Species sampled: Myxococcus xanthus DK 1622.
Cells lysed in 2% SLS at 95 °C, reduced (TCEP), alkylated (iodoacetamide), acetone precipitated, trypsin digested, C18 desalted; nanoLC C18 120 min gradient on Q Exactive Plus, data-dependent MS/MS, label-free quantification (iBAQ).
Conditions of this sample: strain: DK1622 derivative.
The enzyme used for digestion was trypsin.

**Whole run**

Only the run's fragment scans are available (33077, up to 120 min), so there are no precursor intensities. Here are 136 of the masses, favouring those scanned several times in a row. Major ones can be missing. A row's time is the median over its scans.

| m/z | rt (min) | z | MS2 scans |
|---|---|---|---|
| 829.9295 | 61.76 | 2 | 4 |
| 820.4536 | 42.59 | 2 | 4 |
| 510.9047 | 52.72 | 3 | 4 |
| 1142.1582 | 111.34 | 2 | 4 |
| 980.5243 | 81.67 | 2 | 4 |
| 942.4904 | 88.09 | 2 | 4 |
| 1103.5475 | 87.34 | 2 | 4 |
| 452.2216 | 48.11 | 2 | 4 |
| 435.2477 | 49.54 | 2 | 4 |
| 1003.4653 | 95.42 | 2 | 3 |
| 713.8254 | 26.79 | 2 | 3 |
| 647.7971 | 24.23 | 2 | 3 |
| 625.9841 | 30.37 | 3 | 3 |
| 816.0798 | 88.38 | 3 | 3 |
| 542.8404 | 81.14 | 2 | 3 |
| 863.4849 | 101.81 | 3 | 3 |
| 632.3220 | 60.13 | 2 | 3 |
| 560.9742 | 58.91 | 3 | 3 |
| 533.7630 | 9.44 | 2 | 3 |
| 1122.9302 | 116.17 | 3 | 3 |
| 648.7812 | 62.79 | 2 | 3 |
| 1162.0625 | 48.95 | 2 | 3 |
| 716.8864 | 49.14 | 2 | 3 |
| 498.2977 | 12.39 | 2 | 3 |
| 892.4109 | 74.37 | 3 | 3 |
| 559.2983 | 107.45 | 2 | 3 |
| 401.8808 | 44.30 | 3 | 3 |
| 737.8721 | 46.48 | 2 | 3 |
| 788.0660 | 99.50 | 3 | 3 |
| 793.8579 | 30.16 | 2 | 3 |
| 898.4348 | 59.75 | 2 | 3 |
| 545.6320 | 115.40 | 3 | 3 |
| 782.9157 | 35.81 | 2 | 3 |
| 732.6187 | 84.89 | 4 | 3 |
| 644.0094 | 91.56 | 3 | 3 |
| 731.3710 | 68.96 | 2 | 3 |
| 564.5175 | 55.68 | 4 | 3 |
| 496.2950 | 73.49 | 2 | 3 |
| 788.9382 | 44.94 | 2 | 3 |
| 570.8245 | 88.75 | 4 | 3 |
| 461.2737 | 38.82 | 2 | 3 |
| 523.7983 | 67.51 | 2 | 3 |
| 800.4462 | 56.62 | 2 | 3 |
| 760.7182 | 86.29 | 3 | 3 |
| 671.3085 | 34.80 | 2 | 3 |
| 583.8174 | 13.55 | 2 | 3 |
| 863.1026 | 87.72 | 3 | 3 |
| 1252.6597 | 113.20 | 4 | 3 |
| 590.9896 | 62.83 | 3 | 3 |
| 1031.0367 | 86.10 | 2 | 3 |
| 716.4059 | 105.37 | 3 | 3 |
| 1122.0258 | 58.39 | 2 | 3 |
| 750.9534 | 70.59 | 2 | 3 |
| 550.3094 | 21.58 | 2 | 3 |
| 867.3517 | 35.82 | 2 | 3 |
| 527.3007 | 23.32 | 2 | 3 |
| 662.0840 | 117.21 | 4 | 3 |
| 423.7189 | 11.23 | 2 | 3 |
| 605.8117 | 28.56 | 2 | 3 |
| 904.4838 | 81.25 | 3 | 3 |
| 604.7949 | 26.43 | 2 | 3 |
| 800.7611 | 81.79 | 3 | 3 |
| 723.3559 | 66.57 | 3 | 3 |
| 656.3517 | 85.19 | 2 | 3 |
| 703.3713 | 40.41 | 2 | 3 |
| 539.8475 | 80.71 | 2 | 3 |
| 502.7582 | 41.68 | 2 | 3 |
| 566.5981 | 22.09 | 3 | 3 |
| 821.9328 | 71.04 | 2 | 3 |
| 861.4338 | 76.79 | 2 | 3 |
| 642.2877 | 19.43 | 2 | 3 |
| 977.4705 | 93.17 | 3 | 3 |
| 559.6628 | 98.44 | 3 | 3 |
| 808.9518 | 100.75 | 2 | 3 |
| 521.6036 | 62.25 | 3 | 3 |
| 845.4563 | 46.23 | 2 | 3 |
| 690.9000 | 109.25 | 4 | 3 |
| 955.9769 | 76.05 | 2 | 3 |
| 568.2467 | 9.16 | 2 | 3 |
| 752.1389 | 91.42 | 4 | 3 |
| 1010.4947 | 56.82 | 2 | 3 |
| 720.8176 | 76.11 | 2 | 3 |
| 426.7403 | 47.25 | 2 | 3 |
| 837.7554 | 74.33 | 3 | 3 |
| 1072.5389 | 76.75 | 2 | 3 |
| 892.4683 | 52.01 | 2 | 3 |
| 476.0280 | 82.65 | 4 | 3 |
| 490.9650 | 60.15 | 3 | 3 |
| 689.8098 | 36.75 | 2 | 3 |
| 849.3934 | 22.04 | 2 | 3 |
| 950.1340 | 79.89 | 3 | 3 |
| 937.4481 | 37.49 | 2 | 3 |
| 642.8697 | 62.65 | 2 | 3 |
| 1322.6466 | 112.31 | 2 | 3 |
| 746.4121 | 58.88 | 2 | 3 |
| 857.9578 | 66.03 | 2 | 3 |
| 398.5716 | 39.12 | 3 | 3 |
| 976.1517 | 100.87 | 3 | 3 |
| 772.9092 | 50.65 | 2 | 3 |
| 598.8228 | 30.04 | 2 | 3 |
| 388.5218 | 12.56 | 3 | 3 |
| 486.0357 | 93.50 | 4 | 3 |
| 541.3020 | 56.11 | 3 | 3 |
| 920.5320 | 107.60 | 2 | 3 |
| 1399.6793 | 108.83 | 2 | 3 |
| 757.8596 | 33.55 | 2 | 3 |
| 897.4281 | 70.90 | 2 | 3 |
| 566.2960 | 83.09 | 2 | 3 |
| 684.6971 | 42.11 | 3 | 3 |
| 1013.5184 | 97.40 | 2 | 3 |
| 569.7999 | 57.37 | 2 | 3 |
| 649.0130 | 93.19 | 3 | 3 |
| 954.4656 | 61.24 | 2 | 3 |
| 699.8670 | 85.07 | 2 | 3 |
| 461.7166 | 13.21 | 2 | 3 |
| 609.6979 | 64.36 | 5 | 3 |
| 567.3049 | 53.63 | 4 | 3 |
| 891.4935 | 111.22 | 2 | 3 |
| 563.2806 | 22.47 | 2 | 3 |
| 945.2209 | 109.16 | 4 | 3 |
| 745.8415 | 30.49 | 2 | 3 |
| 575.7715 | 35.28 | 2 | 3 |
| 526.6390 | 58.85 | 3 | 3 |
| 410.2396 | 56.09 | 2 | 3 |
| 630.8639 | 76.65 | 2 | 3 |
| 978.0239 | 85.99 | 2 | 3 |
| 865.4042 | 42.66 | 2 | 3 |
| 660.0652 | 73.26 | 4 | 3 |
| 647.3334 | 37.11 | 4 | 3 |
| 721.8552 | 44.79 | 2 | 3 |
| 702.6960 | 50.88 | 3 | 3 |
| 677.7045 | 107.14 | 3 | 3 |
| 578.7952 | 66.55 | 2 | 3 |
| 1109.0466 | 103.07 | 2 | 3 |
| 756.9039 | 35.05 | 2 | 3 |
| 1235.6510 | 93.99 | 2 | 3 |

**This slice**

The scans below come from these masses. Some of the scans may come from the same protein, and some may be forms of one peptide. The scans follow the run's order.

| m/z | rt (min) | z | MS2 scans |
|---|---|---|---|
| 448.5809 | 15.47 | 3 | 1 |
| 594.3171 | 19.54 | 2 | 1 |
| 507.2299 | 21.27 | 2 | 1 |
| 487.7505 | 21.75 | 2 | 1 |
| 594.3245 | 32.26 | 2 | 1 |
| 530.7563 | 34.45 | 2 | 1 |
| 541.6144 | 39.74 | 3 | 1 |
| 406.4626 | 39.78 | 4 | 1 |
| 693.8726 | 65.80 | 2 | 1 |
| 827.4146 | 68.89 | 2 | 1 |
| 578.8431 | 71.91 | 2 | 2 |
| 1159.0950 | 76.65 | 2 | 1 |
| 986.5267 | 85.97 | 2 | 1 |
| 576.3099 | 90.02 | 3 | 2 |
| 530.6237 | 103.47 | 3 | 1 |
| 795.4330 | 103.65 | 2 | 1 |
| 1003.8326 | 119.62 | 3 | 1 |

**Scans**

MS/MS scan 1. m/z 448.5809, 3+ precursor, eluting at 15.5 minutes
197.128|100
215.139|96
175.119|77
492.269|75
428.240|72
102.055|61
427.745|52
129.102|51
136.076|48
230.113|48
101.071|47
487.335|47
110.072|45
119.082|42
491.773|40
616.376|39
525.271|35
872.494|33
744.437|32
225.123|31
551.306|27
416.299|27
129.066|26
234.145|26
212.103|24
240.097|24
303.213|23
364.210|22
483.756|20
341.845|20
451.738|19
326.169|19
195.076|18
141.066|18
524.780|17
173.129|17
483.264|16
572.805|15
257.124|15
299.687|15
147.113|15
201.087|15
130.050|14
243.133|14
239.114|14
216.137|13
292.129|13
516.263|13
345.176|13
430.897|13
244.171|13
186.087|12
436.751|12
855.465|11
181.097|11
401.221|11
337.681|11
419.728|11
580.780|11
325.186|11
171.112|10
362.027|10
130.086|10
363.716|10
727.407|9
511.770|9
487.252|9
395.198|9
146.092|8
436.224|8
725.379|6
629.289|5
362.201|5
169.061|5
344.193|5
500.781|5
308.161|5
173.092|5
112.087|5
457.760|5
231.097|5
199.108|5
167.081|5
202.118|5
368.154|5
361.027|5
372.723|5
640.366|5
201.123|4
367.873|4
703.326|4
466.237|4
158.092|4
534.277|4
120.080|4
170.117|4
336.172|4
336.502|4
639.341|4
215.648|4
Peak identities: y1 at 175.119; y2 at 303.213; y3 at 416.299; y4 at 487.335; y4^2 at 244.171; y5 at 616.376; y6 at 744.437; y6^2 at 372.723; y7 at 872.494; y7^2 at 436.751; y8^2 at 500.781; y9^2 at 551.306; y9^3 at 367.873; b2 at 243.133; y1-NH3 at 158.092; y5-H2O^2 at 299.687; y6-NH3 at 727.407; y6-H2O^2 at 363.716; y6-NH3^2 at 364.210; y7-NH3 at 855.465; y7-H2O^2 at 427.745; y7-NH3^2 at 428.240; y8-H2O^2 at 491.773; y8-NH3^2 at 492.269; b2-H2O at 225.123; b3-H2O at 326.169; a1 at 102.055; a2 at 215.139; internal-EA-CO at 173.092; internal-EA at 201.087; internal-TQ-CO at 202.118; internal-TQ-H2O at 212.103; internal-TQ at 230.113; internal-QQ at 257.124; imm(Q) at 101.071; imm(R-NH3) at 112.087
Proposed peptide: ELTQQQEALKR
Confidence: 0.99
Alternatives: none found
Source protein: histidine kinase (MXAN_6735, Q1CXM1)
Likely co-fragmented peptide: SKAEAESLYQSK [z=3] - y1 at 147.113; y2 at 234.145; y3 at 362.201; b5 at 487.252; y4 at 525.271; b7 at 703.326; y6 at 725.379

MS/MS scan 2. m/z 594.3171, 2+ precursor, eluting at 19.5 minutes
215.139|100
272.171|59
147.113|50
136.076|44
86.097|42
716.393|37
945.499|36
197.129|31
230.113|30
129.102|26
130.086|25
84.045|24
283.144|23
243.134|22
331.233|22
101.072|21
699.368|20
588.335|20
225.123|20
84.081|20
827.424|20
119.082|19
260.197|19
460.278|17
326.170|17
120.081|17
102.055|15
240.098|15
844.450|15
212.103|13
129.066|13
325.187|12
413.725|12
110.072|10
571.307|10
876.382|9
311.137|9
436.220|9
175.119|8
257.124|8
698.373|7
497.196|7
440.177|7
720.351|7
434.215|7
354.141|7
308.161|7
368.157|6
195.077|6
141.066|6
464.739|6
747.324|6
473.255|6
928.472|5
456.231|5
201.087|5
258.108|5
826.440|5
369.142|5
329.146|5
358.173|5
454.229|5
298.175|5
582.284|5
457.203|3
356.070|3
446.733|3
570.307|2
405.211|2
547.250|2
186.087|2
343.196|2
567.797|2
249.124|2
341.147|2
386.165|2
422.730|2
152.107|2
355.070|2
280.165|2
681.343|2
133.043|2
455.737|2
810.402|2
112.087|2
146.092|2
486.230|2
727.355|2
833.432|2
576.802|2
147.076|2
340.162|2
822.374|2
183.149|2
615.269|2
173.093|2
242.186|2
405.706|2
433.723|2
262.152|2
Compared with scan 1, this peptide measures about 156.10 Da lighter. Recurring here: scan 1's b2. Moved by the same mass: scan 1's y2 to 147.113 (y1 here), y3 to 260.197 (y2 here), y4 to 331.233 (y3 here), y5 to 460.278 (y4 here), y6 to 588.335 (y5 here).
Peak identities: y1 at 147.113; y2 at 260.197; y3 at 331.233; y4 at 460.278; y5 at 588.335; y6 at 716.393; y7 at 844.450; y7^2 at 422.730; y8 at 945.499; y8^2 at 473.255; b2 at 243.134; y1-H2O at 129.102; y1-NH3 at 130.086; y2-H2O at 242.186; y5-NH3 at 571.307; y6-NH3 at 699.368; y7-H2O at 826.440; y7-NH3 at 827.424; y7-H2O^2 at 413.725; y8-NH3 at 928.472; y8-NH3^2 at 464.739; b2-H2O at 225.123; b3-H2O at 326.170; b4-H2O at 454.229; b5-H2O at 582.284; a1 at 102.055; a2 at 215.139; internal-EA-CO at 173.093; internal-EA at 201.087; internal-TQ-H2O at 212.103; internal-TQ at 230.113; internal-QE-H2O at 240.098; internal-QQ at 257.124; internal-QE at 258.108; internal-QEA-H2O at 311.137; internal-LTQ-H2O at 325.187; internal-QEA at 329.146; internal-TQQ-H2O at 340.162; internal-LTQ at 343.196; internal-TQQ at 358.173; internal-QQE-H2O at 368.157; internal-QQE at 386.165; internal-QQEA at 457.203; internal-TQQQ at 486.230; imm(E-H2O) at 84.045; imm(K-NH3) at 84.081; imm(L/I) at 86.097; imm(Q) at 101.072
Proposed peptide: ELTQQQEALK
Confidence: 0.99
Alternatives: none found
Source protein: histidine kinase (MXAN_6735, Q1CXM1)

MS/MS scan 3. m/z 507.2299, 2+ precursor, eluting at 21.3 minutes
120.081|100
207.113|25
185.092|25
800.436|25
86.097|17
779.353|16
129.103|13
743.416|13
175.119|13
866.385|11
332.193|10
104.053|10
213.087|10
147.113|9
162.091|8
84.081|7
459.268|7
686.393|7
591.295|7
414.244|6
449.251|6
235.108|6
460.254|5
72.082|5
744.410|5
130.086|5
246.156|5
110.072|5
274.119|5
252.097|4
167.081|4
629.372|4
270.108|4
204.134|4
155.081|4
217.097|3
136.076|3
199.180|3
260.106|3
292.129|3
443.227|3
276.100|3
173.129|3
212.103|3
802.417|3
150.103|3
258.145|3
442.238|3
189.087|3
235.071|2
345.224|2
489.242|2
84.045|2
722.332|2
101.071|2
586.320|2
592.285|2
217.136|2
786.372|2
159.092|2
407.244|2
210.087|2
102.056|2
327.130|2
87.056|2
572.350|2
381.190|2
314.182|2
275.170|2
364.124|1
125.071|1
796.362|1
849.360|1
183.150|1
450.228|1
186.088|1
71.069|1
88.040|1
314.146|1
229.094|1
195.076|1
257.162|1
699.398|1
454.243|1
Peak identities: y1 at 147.113; y2 at 275.170; y3 at 332.193; y4 at 460.254; y5 at 591.295; y6 at 722.332; y7 at 779.353; y8 at 866.385; b2 at 235.108; b3 at 292.129; y1-H2O at 129.103; y1-NH3 at 130.086; y2-H2O at 257.162; y2-NH3 at 258.145; y3-H2O at 314.182; y4-H2O at 442.238; y4-NH3 at 443.227; y8-NH3 at 849.360; b2-H2O at 217.097; b3-H2O at 274.119; a2 at 207.113; internal-QG at 186.088; internal-MQ at 260.106; internal-SGM at 276.100; internal-QGQ at 314.146; imm(Q-NH3) at 84.045; imm(K-NH3) at 84.081; imm(Q) at 101.071; imm(M) at 104.053; imm(F) at 120.081
Proposed peptide: FSGMMQGQK
Confidence: 0.99
Alternatives: none found
Source protein: histidine kinase (MXAN_6735, Q1CXM1)
Likely co-fragmented peptide: DPGGGGINVAR [z=2] - y1 at 175.119; b2 at 213.087; y2 at 246.156; b3 at 270.108; b4 at 327.130; y3 at 345.224; y4 at 459.268; y5 at 572.350; y6 at 629.372; y7 at 686.393; y8 at 743.416; y9 at 800.436

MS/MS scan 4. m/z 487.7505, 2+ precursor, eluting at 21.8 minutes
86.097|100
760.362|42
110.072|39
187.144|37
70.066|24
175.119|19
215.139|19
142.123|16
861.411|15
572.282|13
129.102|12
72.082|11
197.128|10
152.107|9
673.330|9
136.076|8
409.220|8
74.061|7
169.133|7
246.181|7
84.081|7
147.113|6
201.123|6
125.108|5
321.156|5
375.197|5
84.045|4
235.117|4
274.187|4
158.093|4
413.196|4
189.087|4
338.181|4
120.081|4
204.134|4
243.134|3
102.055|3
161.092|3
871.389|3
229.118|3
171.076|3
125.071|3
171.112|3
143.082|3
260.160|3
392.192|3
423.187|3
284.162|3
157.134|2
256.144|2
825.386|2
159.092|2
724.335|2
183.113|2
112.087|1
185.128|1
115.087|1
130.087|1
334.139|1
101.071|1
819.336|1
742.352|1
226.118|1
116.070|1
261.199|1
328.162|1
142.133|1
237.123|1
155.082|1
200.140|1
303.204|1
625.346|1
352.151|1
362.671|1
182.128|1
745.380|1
Peak identities: y1 at 175.119; y2 at 338.181; y3 at 409.220; y4 at 572.282; y5 at 673.330; y6 at 760.362; y7 at 861.411; b2 at 215.139; y1-NH3 at 158.093; y2-NH3 at 321.156; y3-NH3 at 392.192; y5-H2O^2 at 328.162; y6-H2O at 742.352; b2-H2O at 197.128; b3-H2O at 284.162; a2 at 187.144; internal-TS-CO at 161.092; internal-TS-H2O at 171.076; internal-TS at 189.087; internal-STY-H2O at 334.139; internal-STY at 352.151; internal-STYA at 423.187; imm(T) at 74.061; imm(L/I) at 86.097; imm(R-NH3) at 112.087; imm(Y) at 136.076
Proposed peptide: LTSTYAYR
Confidence: 0.99
Alternatives: none found
Source protein: histidine kinase (MXAN_6735, Q1CXM1)

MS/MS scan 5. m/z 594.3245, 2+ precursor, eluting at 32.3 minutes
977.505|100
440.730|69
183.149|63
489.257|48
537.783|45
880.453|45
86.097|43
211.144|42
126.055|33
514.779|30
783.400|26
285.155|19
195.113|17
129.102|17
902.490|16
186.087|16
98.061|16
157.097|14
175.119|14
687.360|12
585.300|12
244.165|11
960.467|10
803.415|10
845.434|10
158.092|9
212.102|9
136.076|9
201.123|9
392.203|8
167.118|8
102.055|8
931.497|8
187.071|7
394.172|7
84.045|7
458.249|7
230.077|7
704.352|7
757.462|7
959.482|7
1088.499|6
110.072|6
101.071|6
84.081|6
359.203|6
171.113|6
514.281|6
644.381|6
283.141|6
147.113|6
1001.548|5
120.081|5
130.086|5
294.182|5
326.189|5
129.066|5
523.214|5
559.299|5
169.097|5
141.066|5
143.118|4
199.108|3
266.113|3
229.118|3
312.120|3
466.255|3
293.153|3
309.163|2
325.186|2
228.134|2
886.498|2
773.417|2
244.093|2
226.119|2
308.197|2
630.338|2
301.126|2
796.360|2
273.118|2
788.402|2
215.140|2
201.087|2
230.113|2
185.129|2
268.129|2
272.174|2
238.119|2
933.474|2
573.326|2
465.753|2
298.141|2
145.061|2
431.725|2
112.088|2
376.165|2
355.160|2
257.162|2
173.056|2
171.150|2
Peak identities: y1 at 175.119; y2 at 272.174; y3 at 359.203; y5 at 585.300; y5^2 at 293.153; y7 at 783.400; y7^2 at 392.203; y8 at 880.453; y8^2 at 440.730; y9 at 977.505; y9^2 at 489.257; y10^2 at 537.783; b2 at 211.144; b3 at 308.197; y1-NH3 at 158.092; y8-H2O^2 at 431.725; a2 at 183.149; internal-PP-CO at 167.118; internal-PT-CO at 171.113; internal-PP at 195.113; internal-PT at 199.108; imm(E-H2O) at 84.045; imm(L/I) at 86.097; imm(E) at 102.055; imm(R-NH3) at 112.088
Proposed peptide: LPPPPTPESPR
Confidence: 0.99
Alternatives: none found
Source protein: histidine kinase (MXAN_6735, Q1CXM1)

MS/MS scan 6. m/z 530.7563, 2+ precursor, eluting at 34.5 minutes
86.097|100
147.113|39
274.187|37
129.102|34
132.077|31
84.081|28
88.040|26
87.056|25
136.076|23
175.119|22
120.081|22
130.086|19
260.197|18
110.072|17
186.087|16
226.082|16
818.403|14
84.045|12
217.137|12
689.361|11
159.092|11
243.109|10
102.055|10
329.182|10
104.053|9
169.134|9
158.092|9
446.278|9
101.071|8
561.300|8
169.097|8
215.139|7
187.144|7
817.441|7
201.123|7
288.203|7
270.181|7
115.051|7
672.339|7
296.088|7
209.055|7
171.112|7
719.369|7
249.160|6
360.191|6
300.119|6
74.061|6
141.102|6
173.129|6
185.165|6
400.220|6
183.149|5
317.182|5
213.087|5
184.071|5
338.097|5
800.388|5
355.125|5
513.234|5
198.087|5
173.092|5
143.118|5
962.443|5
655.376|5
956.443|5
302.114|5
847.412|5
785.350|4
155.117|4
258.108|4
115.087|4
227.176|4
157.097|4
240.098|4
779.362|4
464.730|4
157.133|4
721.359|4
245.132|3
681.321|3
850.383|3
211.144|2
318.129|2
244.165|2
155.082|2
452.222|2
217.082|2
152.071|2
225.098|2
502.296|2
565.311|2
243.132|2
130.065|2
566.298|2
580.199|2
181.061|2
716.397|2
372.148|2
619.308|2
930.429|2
Peak identities: y1 at 147.113; y2 at 260.197; y3 at 446.278; y4 at 561.300; y5 at 689.361; y6 at 818.403; b2 at 243.109; b3 at 372.148; y1-H2O at 129.102; y1-NH3 at 130.086; y5-NH3 at 672.339; y6-H2O at 800.388; y7-H2O^2 at 464.730; b2-H2O at 225.098; b2-NH3 at 226.082; b3-NH3 at 355.125; a1 at 87.056; imm(E-H2O) at 84.045; imm(K-NH3) at 84.081; imm(L/I) at 86.097; imm(D) at 88.040; imm(Q) at 101.071; imm(E) at 102.055; imm(W) at 159.092
Proposed peptide: NQEQDWLK
Confidence: 0.99
Alternatives: none found
Source protein: histidine kinase (MXAN_6735, Q1CXM1)

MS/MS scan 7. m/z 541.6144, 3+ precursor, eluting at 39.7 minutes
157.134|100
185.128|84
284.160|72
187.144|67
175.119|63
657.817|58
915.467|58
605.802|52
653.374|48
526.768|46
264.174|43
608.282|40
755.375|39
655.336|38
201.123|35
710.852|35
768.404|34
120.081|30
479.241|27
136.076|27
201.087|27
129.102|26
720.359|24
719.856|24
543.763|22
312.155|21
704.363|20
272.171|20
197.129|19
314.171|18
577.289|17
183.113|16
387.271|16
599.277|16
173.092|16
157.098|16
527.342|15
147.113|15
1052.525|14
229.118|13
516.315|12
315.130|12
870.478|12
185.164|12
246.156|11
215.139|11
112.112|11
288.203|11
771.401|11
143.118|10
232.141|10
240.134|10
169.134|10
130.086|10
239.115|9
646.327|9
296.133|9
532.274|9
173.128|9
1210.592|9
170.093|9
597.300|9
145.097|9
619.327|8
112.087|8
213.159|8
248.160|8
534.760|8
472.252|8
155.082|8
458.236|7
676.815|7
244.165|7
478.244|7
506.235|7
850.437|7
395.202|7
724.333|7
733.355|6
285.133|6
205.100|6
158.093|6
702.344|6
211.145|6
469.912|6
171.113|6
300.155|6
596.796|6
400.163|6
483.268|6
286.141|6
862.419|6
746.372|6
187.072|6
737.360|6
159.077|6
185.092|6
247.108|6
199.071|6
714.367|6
Peak identities: y1 at 175.119; y2 at 288.203; y3 at 387.271; y4 at 516.315; y5 at 653.374; y6 at 768.404; y7 at 915.467; y7^2 at 458.236; y8 at 1052.525; y8^2 at 526.768; y9^2 at 577.289; y10 at 1210.592; y10^2 at 605.802; y11^2 at 655.336; y12^2 at 719.856; y13^2 at 755.375; b2 at 185.128; b3 at 314.171; y1-NH3 at 158.093; y10-H2O^2 at 596.796; y11-H2O^2 at 646.327; y12-H2O^2 at 710.852; y13-H2O^2 at 746.372; a2 at 157.134; internal-VG-CO at 129.102; internal-VG at 157.098; internal-GT at 159.077; internal-AE-CO at 173.092; internal-VL-CO at 185.164; internal-AE at 201.087; internal-EV-CO at 201.123; internal-VL at 213.159; internal-EV at 229.118; internal-TH at 239.115; internal-HF at 285.133; internal-EVG at 286.141; internal-GTH at 296.133; internal-AEV at 300.155; internal-VGTH at 395.202; internal-HFD at 400.163; imm(R-NH3) at 112.087; imm(F) at 120.081; y10-H2O^2 M+1 at 597.300; y12^2 M+1 at 720.359
Proposed peptide: LAEVGTHFDHEVLR
Confidence: 0.99
Alternatives: none found
Source protein: histidine kinase (MXAN_6735, Q1CXM1)

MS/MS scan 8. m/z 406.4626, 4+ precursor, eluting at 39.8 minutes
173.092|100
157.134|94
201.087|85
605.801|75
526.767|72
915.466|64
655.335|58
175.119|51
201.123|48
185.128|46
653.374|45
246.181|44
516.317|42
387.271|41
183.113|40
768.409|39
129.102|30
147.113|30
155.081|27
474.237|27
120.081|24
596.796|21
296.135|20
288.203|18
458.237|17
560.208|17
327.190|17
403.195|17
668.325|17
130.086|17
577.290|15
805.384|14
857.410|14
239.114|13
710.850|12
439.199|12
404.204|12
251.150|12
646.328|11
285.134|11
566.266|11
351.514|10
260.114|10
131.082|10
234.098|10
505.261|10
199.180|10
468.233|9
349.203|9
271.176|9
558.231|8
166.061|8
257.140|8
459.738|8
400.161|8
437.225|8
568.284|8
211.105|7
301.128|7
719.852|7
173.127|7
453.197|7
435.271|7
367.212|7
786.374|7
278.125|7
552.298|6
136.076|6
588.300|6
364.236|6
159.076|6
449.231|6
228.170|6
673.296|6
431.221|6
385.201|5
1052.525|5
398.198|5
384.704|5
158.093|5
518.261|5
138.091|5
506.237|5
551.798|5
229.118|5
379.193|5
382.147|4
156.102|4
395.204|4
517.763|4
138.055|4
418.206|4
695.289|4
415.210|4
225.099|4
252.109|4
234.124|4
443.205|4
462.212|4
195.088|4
The same neutral mass as scan 7, in a different charge state and at about the same time. Recurring here: scan 7's y7, y7^2, y8, y8^2, y9^2, y10^2, y11^2 and y12^2.
Peak identities: y1 at 175.119; y2 at 288.203; y3 at 387.271; y4 at 516.317; y5 at 653.374; y5^2 at 327.190; y6^2 at 384.704; y7 at 915.466; y7^2 at 458.237; y8 at 1052.525; y8^2 at 526.767; y8^3 at 351.514; y9^2 at 577.290; y10^2 at 605.801; y10^3 at 404.204; y11^2 at 655.335; y11^3 at 437.225; y12^2 at 719.852; b2 at 185.128; b12^2 at 668.325; y1-NH3 at 158.093; y2-NH3 at 271.176; y7-H2O^2 at 449.231; y8-H2O^2 at 517.763; y9-H2O^2 at 568.284; y10-H2O^2 at 596.796; y11-H2O^2 at 646.328; y12-H2O^2 at 710.850; a2 at 157.134; internal-GT-CO at 131.082; internal-GT at 159.076; internal-AE-CO at 173.092; internal-AE at 201.087; internal-EV-CO at 201.123; internal-EV at 229.118; internal-TH at 239.114; internal-HF-CO at 257.140; internal-GTH-H2O at 278.125; internal-HF at 285.134; internal-GTH at 296.135; internal-VGTH at 395.204; internal-HFD at 400.161; internal-GTHF at 443.205; imm(F) at 120.081; y8-H2O^2 M+1 at 518.261
Proposed peptide: LAEVGTHFDHEVLR
Confidence: 0.99
Alternatives: none found
Source protein: histidine kinase (MXAN_6735, Q1CXM1)

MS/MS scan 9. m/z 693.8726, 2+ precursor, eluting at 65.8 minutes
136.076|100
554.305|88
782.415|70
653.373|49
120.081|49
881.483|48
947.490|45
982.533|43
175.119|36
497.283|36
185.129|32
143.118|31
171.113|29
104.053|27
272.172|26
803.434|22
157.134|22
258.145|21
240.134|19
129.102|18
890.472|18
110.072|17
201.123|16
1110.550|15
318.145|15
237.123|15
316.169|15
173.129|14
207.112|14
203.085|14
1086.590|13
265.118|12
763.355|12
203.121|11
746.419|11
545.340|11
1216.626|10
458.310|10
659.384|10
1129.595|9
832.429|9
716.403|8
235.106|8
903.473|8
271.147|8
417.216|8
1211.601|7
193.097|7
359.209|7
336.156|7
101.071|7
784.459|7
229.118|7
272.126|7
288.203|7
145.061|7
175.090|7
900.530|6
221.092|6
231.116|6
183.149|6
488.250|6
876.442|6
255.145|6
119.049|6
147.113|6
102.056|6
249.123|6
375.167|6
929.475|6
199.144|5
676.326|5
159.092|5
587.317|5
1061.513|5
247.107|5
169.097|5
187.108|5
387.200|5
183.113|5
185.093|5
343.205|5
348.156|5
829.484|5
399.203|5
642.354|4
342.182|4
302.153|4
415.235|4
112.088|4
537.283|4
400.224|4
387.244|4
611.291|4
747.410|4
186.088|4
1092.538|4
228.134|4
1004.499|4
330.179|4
Peak identities: y1 at 175.119; y2 at 272.172; y3 at 343.205; y5 at 497.283; y6 at 554.305; y7 at 653.373; y8 at 782.415; y9 at 881.483; y10 at 982.533; y11 at 1129.595; y12 at 1216.626; b2 at 171.113; b3 at 258.145; y2-NH3 at 255.145; y6-NH3 at 537.283; b3-H2O at 240.134; b4-H2O at 387.200; b5-H2O at 488.250; b6-H2O at 587.317; a2 at 143.118; internal-AP at 169.097; internal-LS-CO at 173.129; internal-LS-H2O at 183.113; internal-LS at 201.123; internal-SF-CO at 207.112; internal-VE at 229.118; internal-SF at 235.106; internal-FT at 249.123; internal-SFT-H2O at 318.145; internal-SFT at 336.156; imm(E) at 102.056; imm(R-NH3) at 112.088; imm(F) at 120.081
Proposed peptide: GLSFTVEVGPGAPR
Confidence: 0.99
Alternatives: none found
Source protein: histidine kinase (MXAN_6735, Q1CXM1)
Likely co-fragmented peptide: LAMVSTTYTYGSGSNSGLLR [z=3] - b2 at 185.129; y2 at 288.203; b3 at 316.169; b4 at 415.235; y4 at 458.310; y5 at 545.340; y6 at 659.384; y7 at 746.419; y8 at 803.434; y9 at 890.472; y10 at 947.490; y11 at 1110.550; y12 at 1211.601

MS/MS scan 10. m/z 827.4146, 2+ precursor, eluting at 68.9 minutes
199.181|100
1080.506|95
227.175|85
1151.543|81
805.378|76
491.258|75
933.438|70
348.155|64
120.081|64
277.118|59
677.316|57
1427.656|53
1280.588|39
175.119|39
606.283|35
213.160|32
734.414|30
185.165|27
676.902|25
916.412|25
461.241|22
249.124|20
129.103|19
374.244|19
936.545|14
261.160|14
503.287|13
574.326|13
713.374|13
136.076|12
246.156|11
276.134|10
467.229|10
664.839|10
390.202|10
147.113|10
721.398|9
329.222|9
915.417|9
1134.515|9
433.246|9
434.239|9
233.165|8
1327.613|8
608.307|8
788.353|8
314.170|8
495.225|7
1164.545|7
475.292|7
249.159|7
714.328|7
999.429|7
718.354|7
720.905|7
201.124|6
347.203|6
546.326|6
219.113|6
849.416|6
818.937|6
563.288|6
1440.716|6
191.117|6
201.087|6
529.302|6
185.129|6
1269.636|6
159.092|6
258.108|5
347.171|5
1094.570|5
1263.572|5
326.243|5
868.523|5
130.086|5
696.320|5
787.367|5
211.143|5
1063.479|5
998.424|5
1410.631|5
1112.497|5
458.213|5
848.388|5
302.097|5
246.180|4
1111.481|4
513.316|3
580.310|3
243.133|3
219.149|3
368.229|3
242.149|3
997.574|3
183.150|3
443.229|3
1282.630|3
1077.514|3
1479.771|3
Peak identities: y1 at 175.119; y2 at 246.156; y3 at 347.203; y4 at 434.239; y5 at 491.258; y6 at 606.283; y7 at 677.316; y8 at 805.378; y9 at 933.438; y10 at 1080.506; y11 at 1151.543; y12 at 1280.588; y13 at 1427.656; y13^2 at 714.328; b2 at 227.175; b3 at 374.244; b4 at 503.287; b5 at 574.326; b6 at 721.398; y8-H2O at 787.367; y8-NH3 at 788.353; y9-H2O at 915.417; y9-NH3 at 916.412; y9-H2O^2 at 458.213; y10-NH3 at 1063.479; y11-NH3 at 1134.515; y12-NH3 at 1263.572; y13-NH3 at 1410.631; a2 at 199.181; a4 at 475.292; a5 at 546.326; internal-AF-CO at 191.117; internal-EA at 201.087; internal-AF at 219.113; internal-IF-CO at 233.165; internal-FE-CO at 249.124; internal-IF at 261.160; internal-FQ at 276.134; internal-FE at 277.118; internal-AFQ at 347.171; internal-FEA at 348.155; internal-IFE at 390.202; internal-IFEA at 461.241; internal-FEAF at 495.225; imm(F) at 120.081
Proposed peptide: LIFEAFQQADGSTAR
Confidence: 0.50
Alternatives: IIFEAFQQADGSTAR (0.50)
Source protein: histidine kinase (MXAN_6735, Q1CXM1)
Likely co-fragmented peptide: ADDFLRPGHIFPLR [z=2] - b3 at 302.097; b6 at 718.354; y8 at 936.545; b11 at 1269.636; b13 at 1479.771

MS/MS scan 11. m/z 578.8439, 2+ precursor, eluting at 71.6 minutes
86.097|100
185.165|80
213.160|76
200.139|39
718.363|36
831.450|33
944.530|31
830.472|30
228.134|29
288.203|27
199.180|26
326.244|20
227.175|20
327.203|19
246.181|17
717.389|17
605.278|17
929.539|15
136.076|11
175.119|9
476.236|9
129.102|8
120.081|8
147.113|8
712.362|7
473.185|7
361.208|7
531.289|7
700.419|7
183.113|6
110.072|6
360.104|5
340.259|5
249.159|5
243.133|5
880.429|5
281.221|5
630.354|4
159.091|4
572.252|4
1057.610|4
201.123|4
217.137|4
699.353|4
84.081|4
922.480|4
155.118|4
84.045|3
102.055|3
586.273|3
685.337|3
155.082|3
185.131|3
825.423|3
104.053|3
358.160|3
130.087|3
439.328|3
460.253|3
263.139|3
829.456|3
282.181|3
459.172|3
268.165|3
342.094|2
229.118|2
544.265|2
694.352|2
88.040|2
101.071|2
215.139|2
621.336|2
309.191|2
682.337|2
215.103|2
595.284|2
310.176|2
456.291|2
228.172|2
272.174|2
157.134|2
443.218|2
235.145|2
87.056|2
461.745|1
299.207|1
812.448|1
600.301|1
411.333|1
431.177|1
Peak identities: y1 at 147.113; y2 at 246.181; y3 at 361.208; y4 at 476.236; y5 at 605.278; y6 at 718.363; y7 at 831.450; y8 at 944.530; y9 at 1057.610; b2 at 213.160; b3 at 326.244; b4 at 439.328; y1-H2O at 129.102; y1-NH3 at 130.087; y2-H2O at 228.172; a2 at 185.165; a4 at 411.333; internal-LL-CO at 199.180; internal-DV at 215.103; internal-IE-CO at 215.139; internal-LL at 227.175; internal-IE at 243.133; internal-LLL at 340.259; internal-EDD-H2O at 342.094; internal-IED at 358.160; internal-EDD at 360.104; internal-EDDV at 459.172; internal-IEDD at 473.185; imm(E-H2O) at 84.045; imm(K-NH3) at 84.081; imm(L/I) at 86.097; imm(D) at 88.040; imm(E) at 102.055
Proposed peptide: VLLLIEDDVK
Confidence: 0.99
Alternatives: none found
Source protein: histidine kinase (MXAN_6735, Q1CXM1)
Likely co-fragmented peptide: NLVLSVAGDLR [z=2] - y1 at 175.119; b2 at 228.134; y2 at 288.203; b3 at 327.203; y4 at 460.253; y5 at 531.289; y6 at 630.354; y7 at 717.389; y8 at 830.472; y9 at 929.539

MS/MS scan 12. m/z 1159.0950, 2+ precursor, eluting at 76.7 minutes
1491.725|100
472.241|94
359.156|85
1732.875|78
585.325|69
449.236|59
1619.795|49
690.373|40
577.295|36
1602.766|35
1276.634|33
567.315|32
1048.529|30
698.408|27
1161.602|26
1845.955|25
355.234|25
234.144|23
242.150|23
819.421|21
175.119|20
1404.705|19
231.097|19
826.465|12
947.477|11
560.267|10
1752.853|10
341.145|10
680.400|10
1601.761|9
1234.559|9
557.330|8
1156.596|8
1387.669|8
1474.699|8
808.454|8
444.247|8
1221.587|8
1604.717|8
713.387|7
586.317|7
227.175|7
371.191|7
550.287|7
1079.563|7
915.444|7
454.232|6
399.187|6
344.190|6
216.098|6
Peak identities: y2 at 234.144; y4 at 449.236; y5 at 577.295; y6 at 690.373; y7 at 819.421; y8 at 947.477; y9 at 1048.529; y10 at 1161.602; y11 at 1276.634; y12 at 1404.705; y13 at 1491.725; y14 at 1619.795; y15 at 1732.875; y16 at 1845.955; b2 at 231.097; b3 at 359.156; b4 at 472.241; b5 at 585.325; b6 at 698.408; b7 at 826.465; b10 at 1156.596; y3-H2O at 344.190; y5-NH3 at 560.267; y12-NH3 at 1387.669; y13-NH3 at 1474.699; y14-H2O at 1601.761; y14-NH3 at 1602.766; b3-H2O at 341.145; b4-H2O at 454.232; b5-H2O at 567.315; b6-H2O at 680.400; b7-H2O at 808.454; a4 at 444.247; a5 at 557.330; internal-QS at 216.098; internal-LL at 227.175; internal-QL at 242.150; internal-QLL at 355.234; internal-EQL at 371.191
Proposed peptide: TEQLLLQSQDLTQELQSQSK
Confidence: 0.99
Alternatives: none found
Source protein: histidine kinase (MXAN_6735, Q1CXM1)

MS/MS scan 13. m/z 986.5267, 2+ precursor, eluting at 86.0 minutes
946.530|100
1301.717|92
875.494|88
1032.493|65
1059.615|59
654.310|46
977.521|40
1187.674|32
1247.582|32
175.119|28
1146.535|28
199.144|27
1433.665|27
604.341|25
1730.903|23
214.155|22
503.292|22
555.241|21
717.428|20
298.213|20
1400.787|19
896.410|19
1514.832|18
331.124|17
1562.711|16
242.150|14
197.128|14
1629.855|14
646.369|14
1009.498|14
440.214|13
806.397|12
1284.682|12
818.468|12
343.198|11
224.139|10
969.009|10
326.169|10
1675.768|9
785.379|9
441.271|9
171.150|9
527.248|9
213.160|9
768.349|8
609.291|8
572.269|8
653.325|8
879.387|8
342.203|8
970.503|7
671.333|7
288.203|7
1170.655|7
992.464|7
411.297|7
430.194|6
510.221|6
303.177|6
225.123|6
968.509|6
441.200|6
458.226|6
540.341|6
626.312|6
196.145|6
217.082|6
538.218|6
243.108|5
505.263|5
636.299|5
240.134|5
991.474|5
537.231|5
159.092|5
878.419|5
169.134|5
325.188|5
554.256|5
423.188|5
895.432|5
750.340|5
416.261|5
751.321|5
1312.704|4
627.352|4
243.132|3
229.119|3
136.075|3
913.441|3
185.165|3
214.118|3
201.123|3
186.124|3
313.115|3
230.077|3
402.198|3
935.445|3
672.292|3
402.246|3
Peak identities: y1 at 175.119; y2 at 288.203; y3 at 416.261; y4 at 503.292; y5 at 604.341; y6 at 717.428; y7 at 818.468; y8 at 875.494; y9 at 946.530; y10 at 1059.615; y11 at 1187.674; y12 at 1301.717; y13 at 1400.787; y14 at 1514.832; y15 at 1629.855; y16 at 1730.903; b2 at 242.150; b3 at 343.198; b4 at 458.226; b5 at 572.269; b6 at 671.333; b7 at 785.379; b8 at 913.441; y11-NH3 at 1170.655; y12-NH3 at 1284.682; b2-H2O at 224.139; b2-NH3 at 225.123; b3-H2O at 325.188; b3-NH3 at 326.169; b4-H2O at 440.214; b4-NH3 at 441.200; b5-H2O at 554.256; b5-NH3 at 555.241; b6-H2O at 653.325; b6-NH3 at 654.310; b7-NH3 at 768.349; b8-H2O at 895.432; b8-NH3 at 896.410; b9-NH3 at 1009.498; a2 at 214.155; p-H2O^2 at 977.521; internal-NV-CO at 186.124; internal-NV at 214.118; internal-TD at 217.082; internal-DN at 230.077; internal-NQ at 243.108; internal-TDN-H2O at 313.115; internal-TDN at 331.124; internal-TDNV at 430.194
Proposed peptide: QLTDNVNQLAGTLTSQLR
Confidence: 0.99
Alternatives: none found
Source protein: histidine kinase (MXAN_6735, Q1CXM1)
Likely co-fragmented peptide: VVVLEWTNPEC[Carbamidomethyl]PFVQR [z=2] - b2 at 199.144; b3 at 298.213; y2 at 303.177; y3 at 402.246; b4 at 411.297; b5 at 540.341; y5 at 646.369; y6 at 806.397; y7 at 935.445; y8 at 1032.493; y9 at 1146.535; y10 at 1247.582; y11 at 1433.665; y12 at 1562.711

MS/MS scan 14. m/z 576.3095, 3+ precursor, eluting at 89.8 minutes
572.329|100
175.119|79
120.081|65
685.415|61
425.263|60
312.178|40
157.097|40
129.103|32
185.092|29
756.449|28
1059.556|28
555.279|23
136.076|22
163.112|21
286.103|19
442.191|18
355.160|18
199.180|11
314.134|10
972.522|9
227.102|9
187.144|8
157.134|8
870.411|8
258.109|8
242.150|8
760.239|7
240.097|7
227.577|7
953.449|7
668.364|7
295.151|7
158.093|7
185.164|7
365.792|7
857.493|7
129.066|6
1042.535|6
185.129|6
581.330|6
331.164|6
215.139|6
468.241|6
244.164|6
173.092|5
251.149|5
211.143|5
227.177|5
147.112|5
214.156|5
Peak identities: y1 at 175.119; y2 at 312.178; y3 at 425.263; y4 at 572.329; y5 at 685.415; y6 at 756.449; y7 at 857.493; y8 at 972.522; y9 at 1059.556; b2 at 185.092; b3 at 314.134; b4 at 442.191; b5 at 555.279; b6 at 668.364; b8 at 870.411; y1-NH3 at 158.093; y2-NH3 at 295.151; y9-NH3 at 1042.535; b9-H2O at 953.449; a2 at 157.097; internal-AL-CO at 157.134; internal-TA at 173.092; internal-AL at 185.129; internal-LL-CO at 199.180; internal-QL-CO at 214.156; internal-PE at 227.102; internal-LL at 227.177; internal-EQ-H2O at 240.097; internal-QL at 242.150; internal-LH at 251.149; internal-EQ at 258.109; internal-PEQ at 355.160; internal-PEQL at 468.241; internal-PEQLL at 581.330; imm(F) at 120.081
Proposed peptide: SPEQLLSDTALFLHR
Confidence: 0.99
Alternatives: none found
Source protein: histidine kinase (MXAN_6735, Q1CXM1)

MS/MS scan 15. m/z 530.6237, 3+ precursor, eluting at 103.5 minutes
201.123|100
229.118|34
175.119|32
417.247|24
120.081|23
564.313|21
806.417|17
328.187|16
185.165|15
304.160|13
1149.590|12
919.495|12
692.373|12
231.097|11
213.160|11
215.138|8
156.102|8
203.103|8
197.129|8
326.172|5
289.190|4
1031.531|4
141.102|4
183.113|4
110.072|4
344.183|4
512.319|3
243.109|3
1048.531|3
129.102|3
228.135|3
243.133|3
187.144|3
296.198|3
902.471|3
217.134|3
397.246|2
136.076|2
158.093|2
Peak identities: y1 at 175.119; y2 at 304.160; y3 at 417.247; y4 at 564.313; y5 at 692.373; y6 at 806.417; y7 at 919.495; y9 at 1149.590; b2 at 229.118; b3 at 328.187; y1-NH3 at 158.093; y7-NH3 at 902.471; a2 at 201.123; internal-IV-CO at 185.165; internal-LT-CO at 187.144; internal-LT-H2O at 197.129; internal-TE-CO at 203.103; internal-IV at 213.160; internal-LT at 215.138; internal-LN at 228.135; internal-TE at 231.097; internal-NQ at 243.109; internal-EL at 243.133; internal-LTE-H2O at 326.172; internal-LTE at 344.183; imm(F) at 120.081
Proposed peptide: DIVLTELNQFIER
Confidence: 0.99
Alternatives: none found
Source protein: histidine kinase (MXAN_6735, Q1CXM1)

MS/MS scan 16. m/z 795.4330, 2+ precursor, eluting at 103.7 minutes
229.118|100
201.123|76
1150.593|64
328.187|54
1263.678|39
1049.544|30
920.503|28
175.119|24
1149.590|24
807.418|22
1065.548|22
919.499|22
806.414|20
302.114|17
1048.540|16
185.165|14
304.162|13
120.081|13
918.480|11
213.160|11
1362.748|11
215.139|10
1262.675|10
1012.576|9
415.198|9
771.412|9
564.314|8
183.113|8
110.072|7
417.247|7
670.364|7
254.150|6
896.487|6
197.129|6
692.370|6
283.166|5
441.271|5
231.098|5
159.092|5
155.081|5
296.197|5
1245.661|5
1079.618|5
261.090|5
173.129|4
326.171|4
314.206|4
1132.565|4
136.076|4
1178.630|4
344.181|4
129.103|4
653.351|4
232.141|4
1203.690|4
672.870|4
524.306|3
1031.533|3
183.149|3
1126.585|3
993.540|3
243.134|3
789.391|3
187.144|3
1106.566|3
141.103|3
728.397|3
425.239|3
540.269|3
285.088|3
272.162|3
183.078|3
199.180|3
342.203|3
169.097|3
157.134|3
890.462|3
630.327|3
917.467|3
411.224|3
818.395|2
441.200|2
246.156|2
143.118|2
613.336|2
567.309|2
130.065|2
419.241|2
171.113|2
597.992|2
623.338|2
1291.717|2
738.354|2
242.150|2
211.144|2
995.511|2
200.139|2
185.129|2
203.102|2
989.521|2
Same neutral mass as scan 15, at another charge and at about the same time. Recurring here: that scan's y1, y2, y3, y4, y5, y6, y7 and y9.
Peak identities: y1 at 175.119; y2 at 304.162; y3 at 417.247; y4 at 564.314; y5 at 692.370; y6 at 806.414; y7 at 919.499; y8 at 1048.540; y9 at 1149.590; y10 at 1262.675; b2 at 229.118; b3 at 328.187; b4 at 441.271; y6-NH3 at 789.391; y9-NH3 at 1132.565; b5-H2O at 524.306; b6-H2O at 653.351; a2 at 201.123; internal-IV-CO at 185.165; internal-LT-CO at 187.144; internal-LT-H2O at 197.129; internal-TE-CO at 203.102; internal-IV at 213.160; internal-LT at 215.139; internal-TE at 231.098; internal-EL at 243.134; internal-VLT-H2O at 296.197; internal-VLT at 314.206; internal-LTE-H2O at 326.171; internal-LTE at 344.181; imm(F) at 120.081
Proposed peptide: DIVLTELNQFIER
Confidence: 0.99
Alternatives: none found
Source protein: histidine kinase (MXAN_6735, Q1CXM1)

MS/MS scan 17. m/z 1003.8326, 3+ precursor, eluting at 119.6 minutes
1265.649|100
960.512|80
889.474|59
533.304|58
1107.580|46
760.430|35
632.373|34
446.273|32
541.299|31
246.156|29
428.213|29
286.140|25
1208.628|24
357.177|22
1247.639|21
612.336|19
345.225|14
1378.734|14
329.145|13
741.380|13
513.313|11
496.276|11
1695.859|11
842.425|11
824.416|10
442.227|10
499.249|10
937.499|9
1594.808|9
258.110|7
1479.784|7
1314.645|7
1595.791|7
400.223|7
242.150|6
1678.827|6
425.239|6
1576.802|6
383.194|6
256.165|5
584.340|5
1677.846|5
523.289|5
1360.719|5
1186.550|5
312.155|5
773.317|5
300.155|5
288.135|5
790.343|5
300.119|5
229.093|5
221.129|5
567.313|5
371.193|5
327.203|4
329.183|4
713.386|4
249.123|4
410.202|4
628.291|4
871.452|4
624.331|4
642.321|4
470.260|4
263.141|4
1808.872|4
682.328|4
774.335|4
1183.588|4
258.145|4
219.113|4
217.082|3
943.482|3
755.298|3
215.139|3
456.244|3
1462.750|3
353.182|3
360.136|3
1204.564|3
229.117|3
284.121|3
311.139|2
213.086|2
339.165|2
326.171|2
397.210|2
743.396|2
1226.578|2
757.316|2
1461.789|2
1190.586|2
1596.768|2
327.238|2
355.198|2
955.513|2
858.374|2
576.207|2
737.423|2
Peak identities: y2 at 246.156; y3 at 345.225; y4 at 446.273; y5 at 533.304; y6 at 632.373; y7 at 760.430; y8 at 889.474; y9 at 960.512; y10 at 1107.580; y11 at 1208.628; y12 at 1265.649; y13 at 1378.734; y14 at 1479.784; y15 at 1594.808; y16 at 1695.859; b3 at 286.140; b4 at 357.177; b5 at 428.213; b6 at 541.299; b7 at 612.336; b8 at 741.380; b9 at 842.425; b10 at 955.513; b12 at 1183.588; b13 at 1314.645; y9-NH3 at 943.482; y12-H2O at 1247.639; y13-H2O at 1360.719; y14-NH3 at 1462.750; y15-H2O at 1576.802; y16-H2O at 1677.846; y16-NH3 at 1678.827; y17-H2O at 1808.872; y22-H2O^2 at 1190.586; y23-NH3^2 at 1226.578; b4-H2O at 339.165; b5-H2O at 410.202; b6-H2O at 523.289; b9-H2O at 824.416; b10-H2O at 937.499; a3 at 258.145; a4 at 329.183; a7 at 584.340; a8 at 713.386; internal-TI at 215.139; internal-TD at 217.082; internal-FA at 219.113; internal-TF-CO at 221.129; internal-NN at 229.093; internal-EV at 229.117; internal-VAA at 242.150; internal-TF at 249.123; internal-AAL at 256.165; internal-EQ at 258.110; internal-EVA at 300.155; internal-AALA at 327.203; internal-AEQ at 329.145; internal-NNM at 360.136; internal-EVAA at 371.193
Proposed peptide: GEVAALAETINNMTDTLGTFAEQVSTVAR
Confidence: 0.99
Alternatives: none found
Source protein: histidine kinase (MXAN_6735, Q1CXM1)

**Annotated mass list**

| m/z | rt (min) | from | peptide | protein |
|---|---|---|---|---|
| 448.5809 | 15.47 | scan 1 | ELTQQQEALKR | histidine kinase (Q1CXM1) |
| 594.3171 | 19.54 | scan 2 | ELTQQQEALK | histidine kinase (Q1CXM1) |
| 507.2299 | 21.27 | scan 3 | FSGMMQGQK | histidine kinase (Q1CXM1) |
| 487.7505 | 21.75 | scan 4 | LTSTYAYR | histidine kinase (Q1CXM1) |
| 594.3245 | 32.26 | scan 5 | LPPPPTPESPR | histidine kinase (Q1CXM1) |
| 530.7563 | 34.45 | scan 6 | NQEQDWLK | histidine kinase (Q1CXM1) |
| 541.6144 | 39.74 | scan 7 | LAEVGTHFDHEVLR | histidine kinase (Q1CXM1) |
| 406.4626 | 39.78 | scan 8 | LAEVGTHFDHEVLR | histidine kinase (Q1CXM1) |
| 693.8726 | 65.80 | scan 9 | GLSFTVEVGPGAPR | histidine kinase (Q1CXM1) |
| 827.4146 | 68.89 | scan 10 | LIFEAFQQADGSTAR (I or L uncertain) | histidine kinase (Q1CXM1) |
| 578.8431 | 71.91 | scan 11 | VLLLIEDDVK | histidine kinase (Q1CXM1) |
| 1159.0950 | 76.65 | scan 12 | TEQLLLQSQDLTQELQSQSK | histidine kinase (Q1CXM1) |
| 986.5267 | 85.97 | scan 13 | QLTDNVNQLAGTLTSQLR | histidine kinase (Q1CXM1) |
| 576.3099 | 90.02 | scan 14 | SPEQLLSDTALFLHR | histidine kinase (Q1CXM1) |
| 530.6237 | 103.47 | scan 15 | DIVLTELNQFIER | histidine kinase (Q1CXM1) |
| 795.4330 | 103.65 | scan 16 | DIVLTELNQFIER | histidine kinase (Q1CXM1) |
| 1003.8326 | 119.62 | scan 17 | GEVAALAETINNMTDTLGTFAEQVSTVAR | histidine kinase (Q1CXM1) |

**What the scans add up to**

- Scans 1, 2, 3, 4, 5, 6, 7, 8, 9, 10, 11, 12, 13, 14, 15, 16 and 17: 15 peptides of histidine kinase (MXAN_6735, Q1CXM1). These scans cover residues 1322-1350, 1465-1482, 1529-1536, 1542-1550, 1589-1596, 1697-1727, 1849-1861, 1871-1884, 1919-1932, 1956-1970, 2034-2044, 2090-2099 and 2318-2332 of its 2478 residues.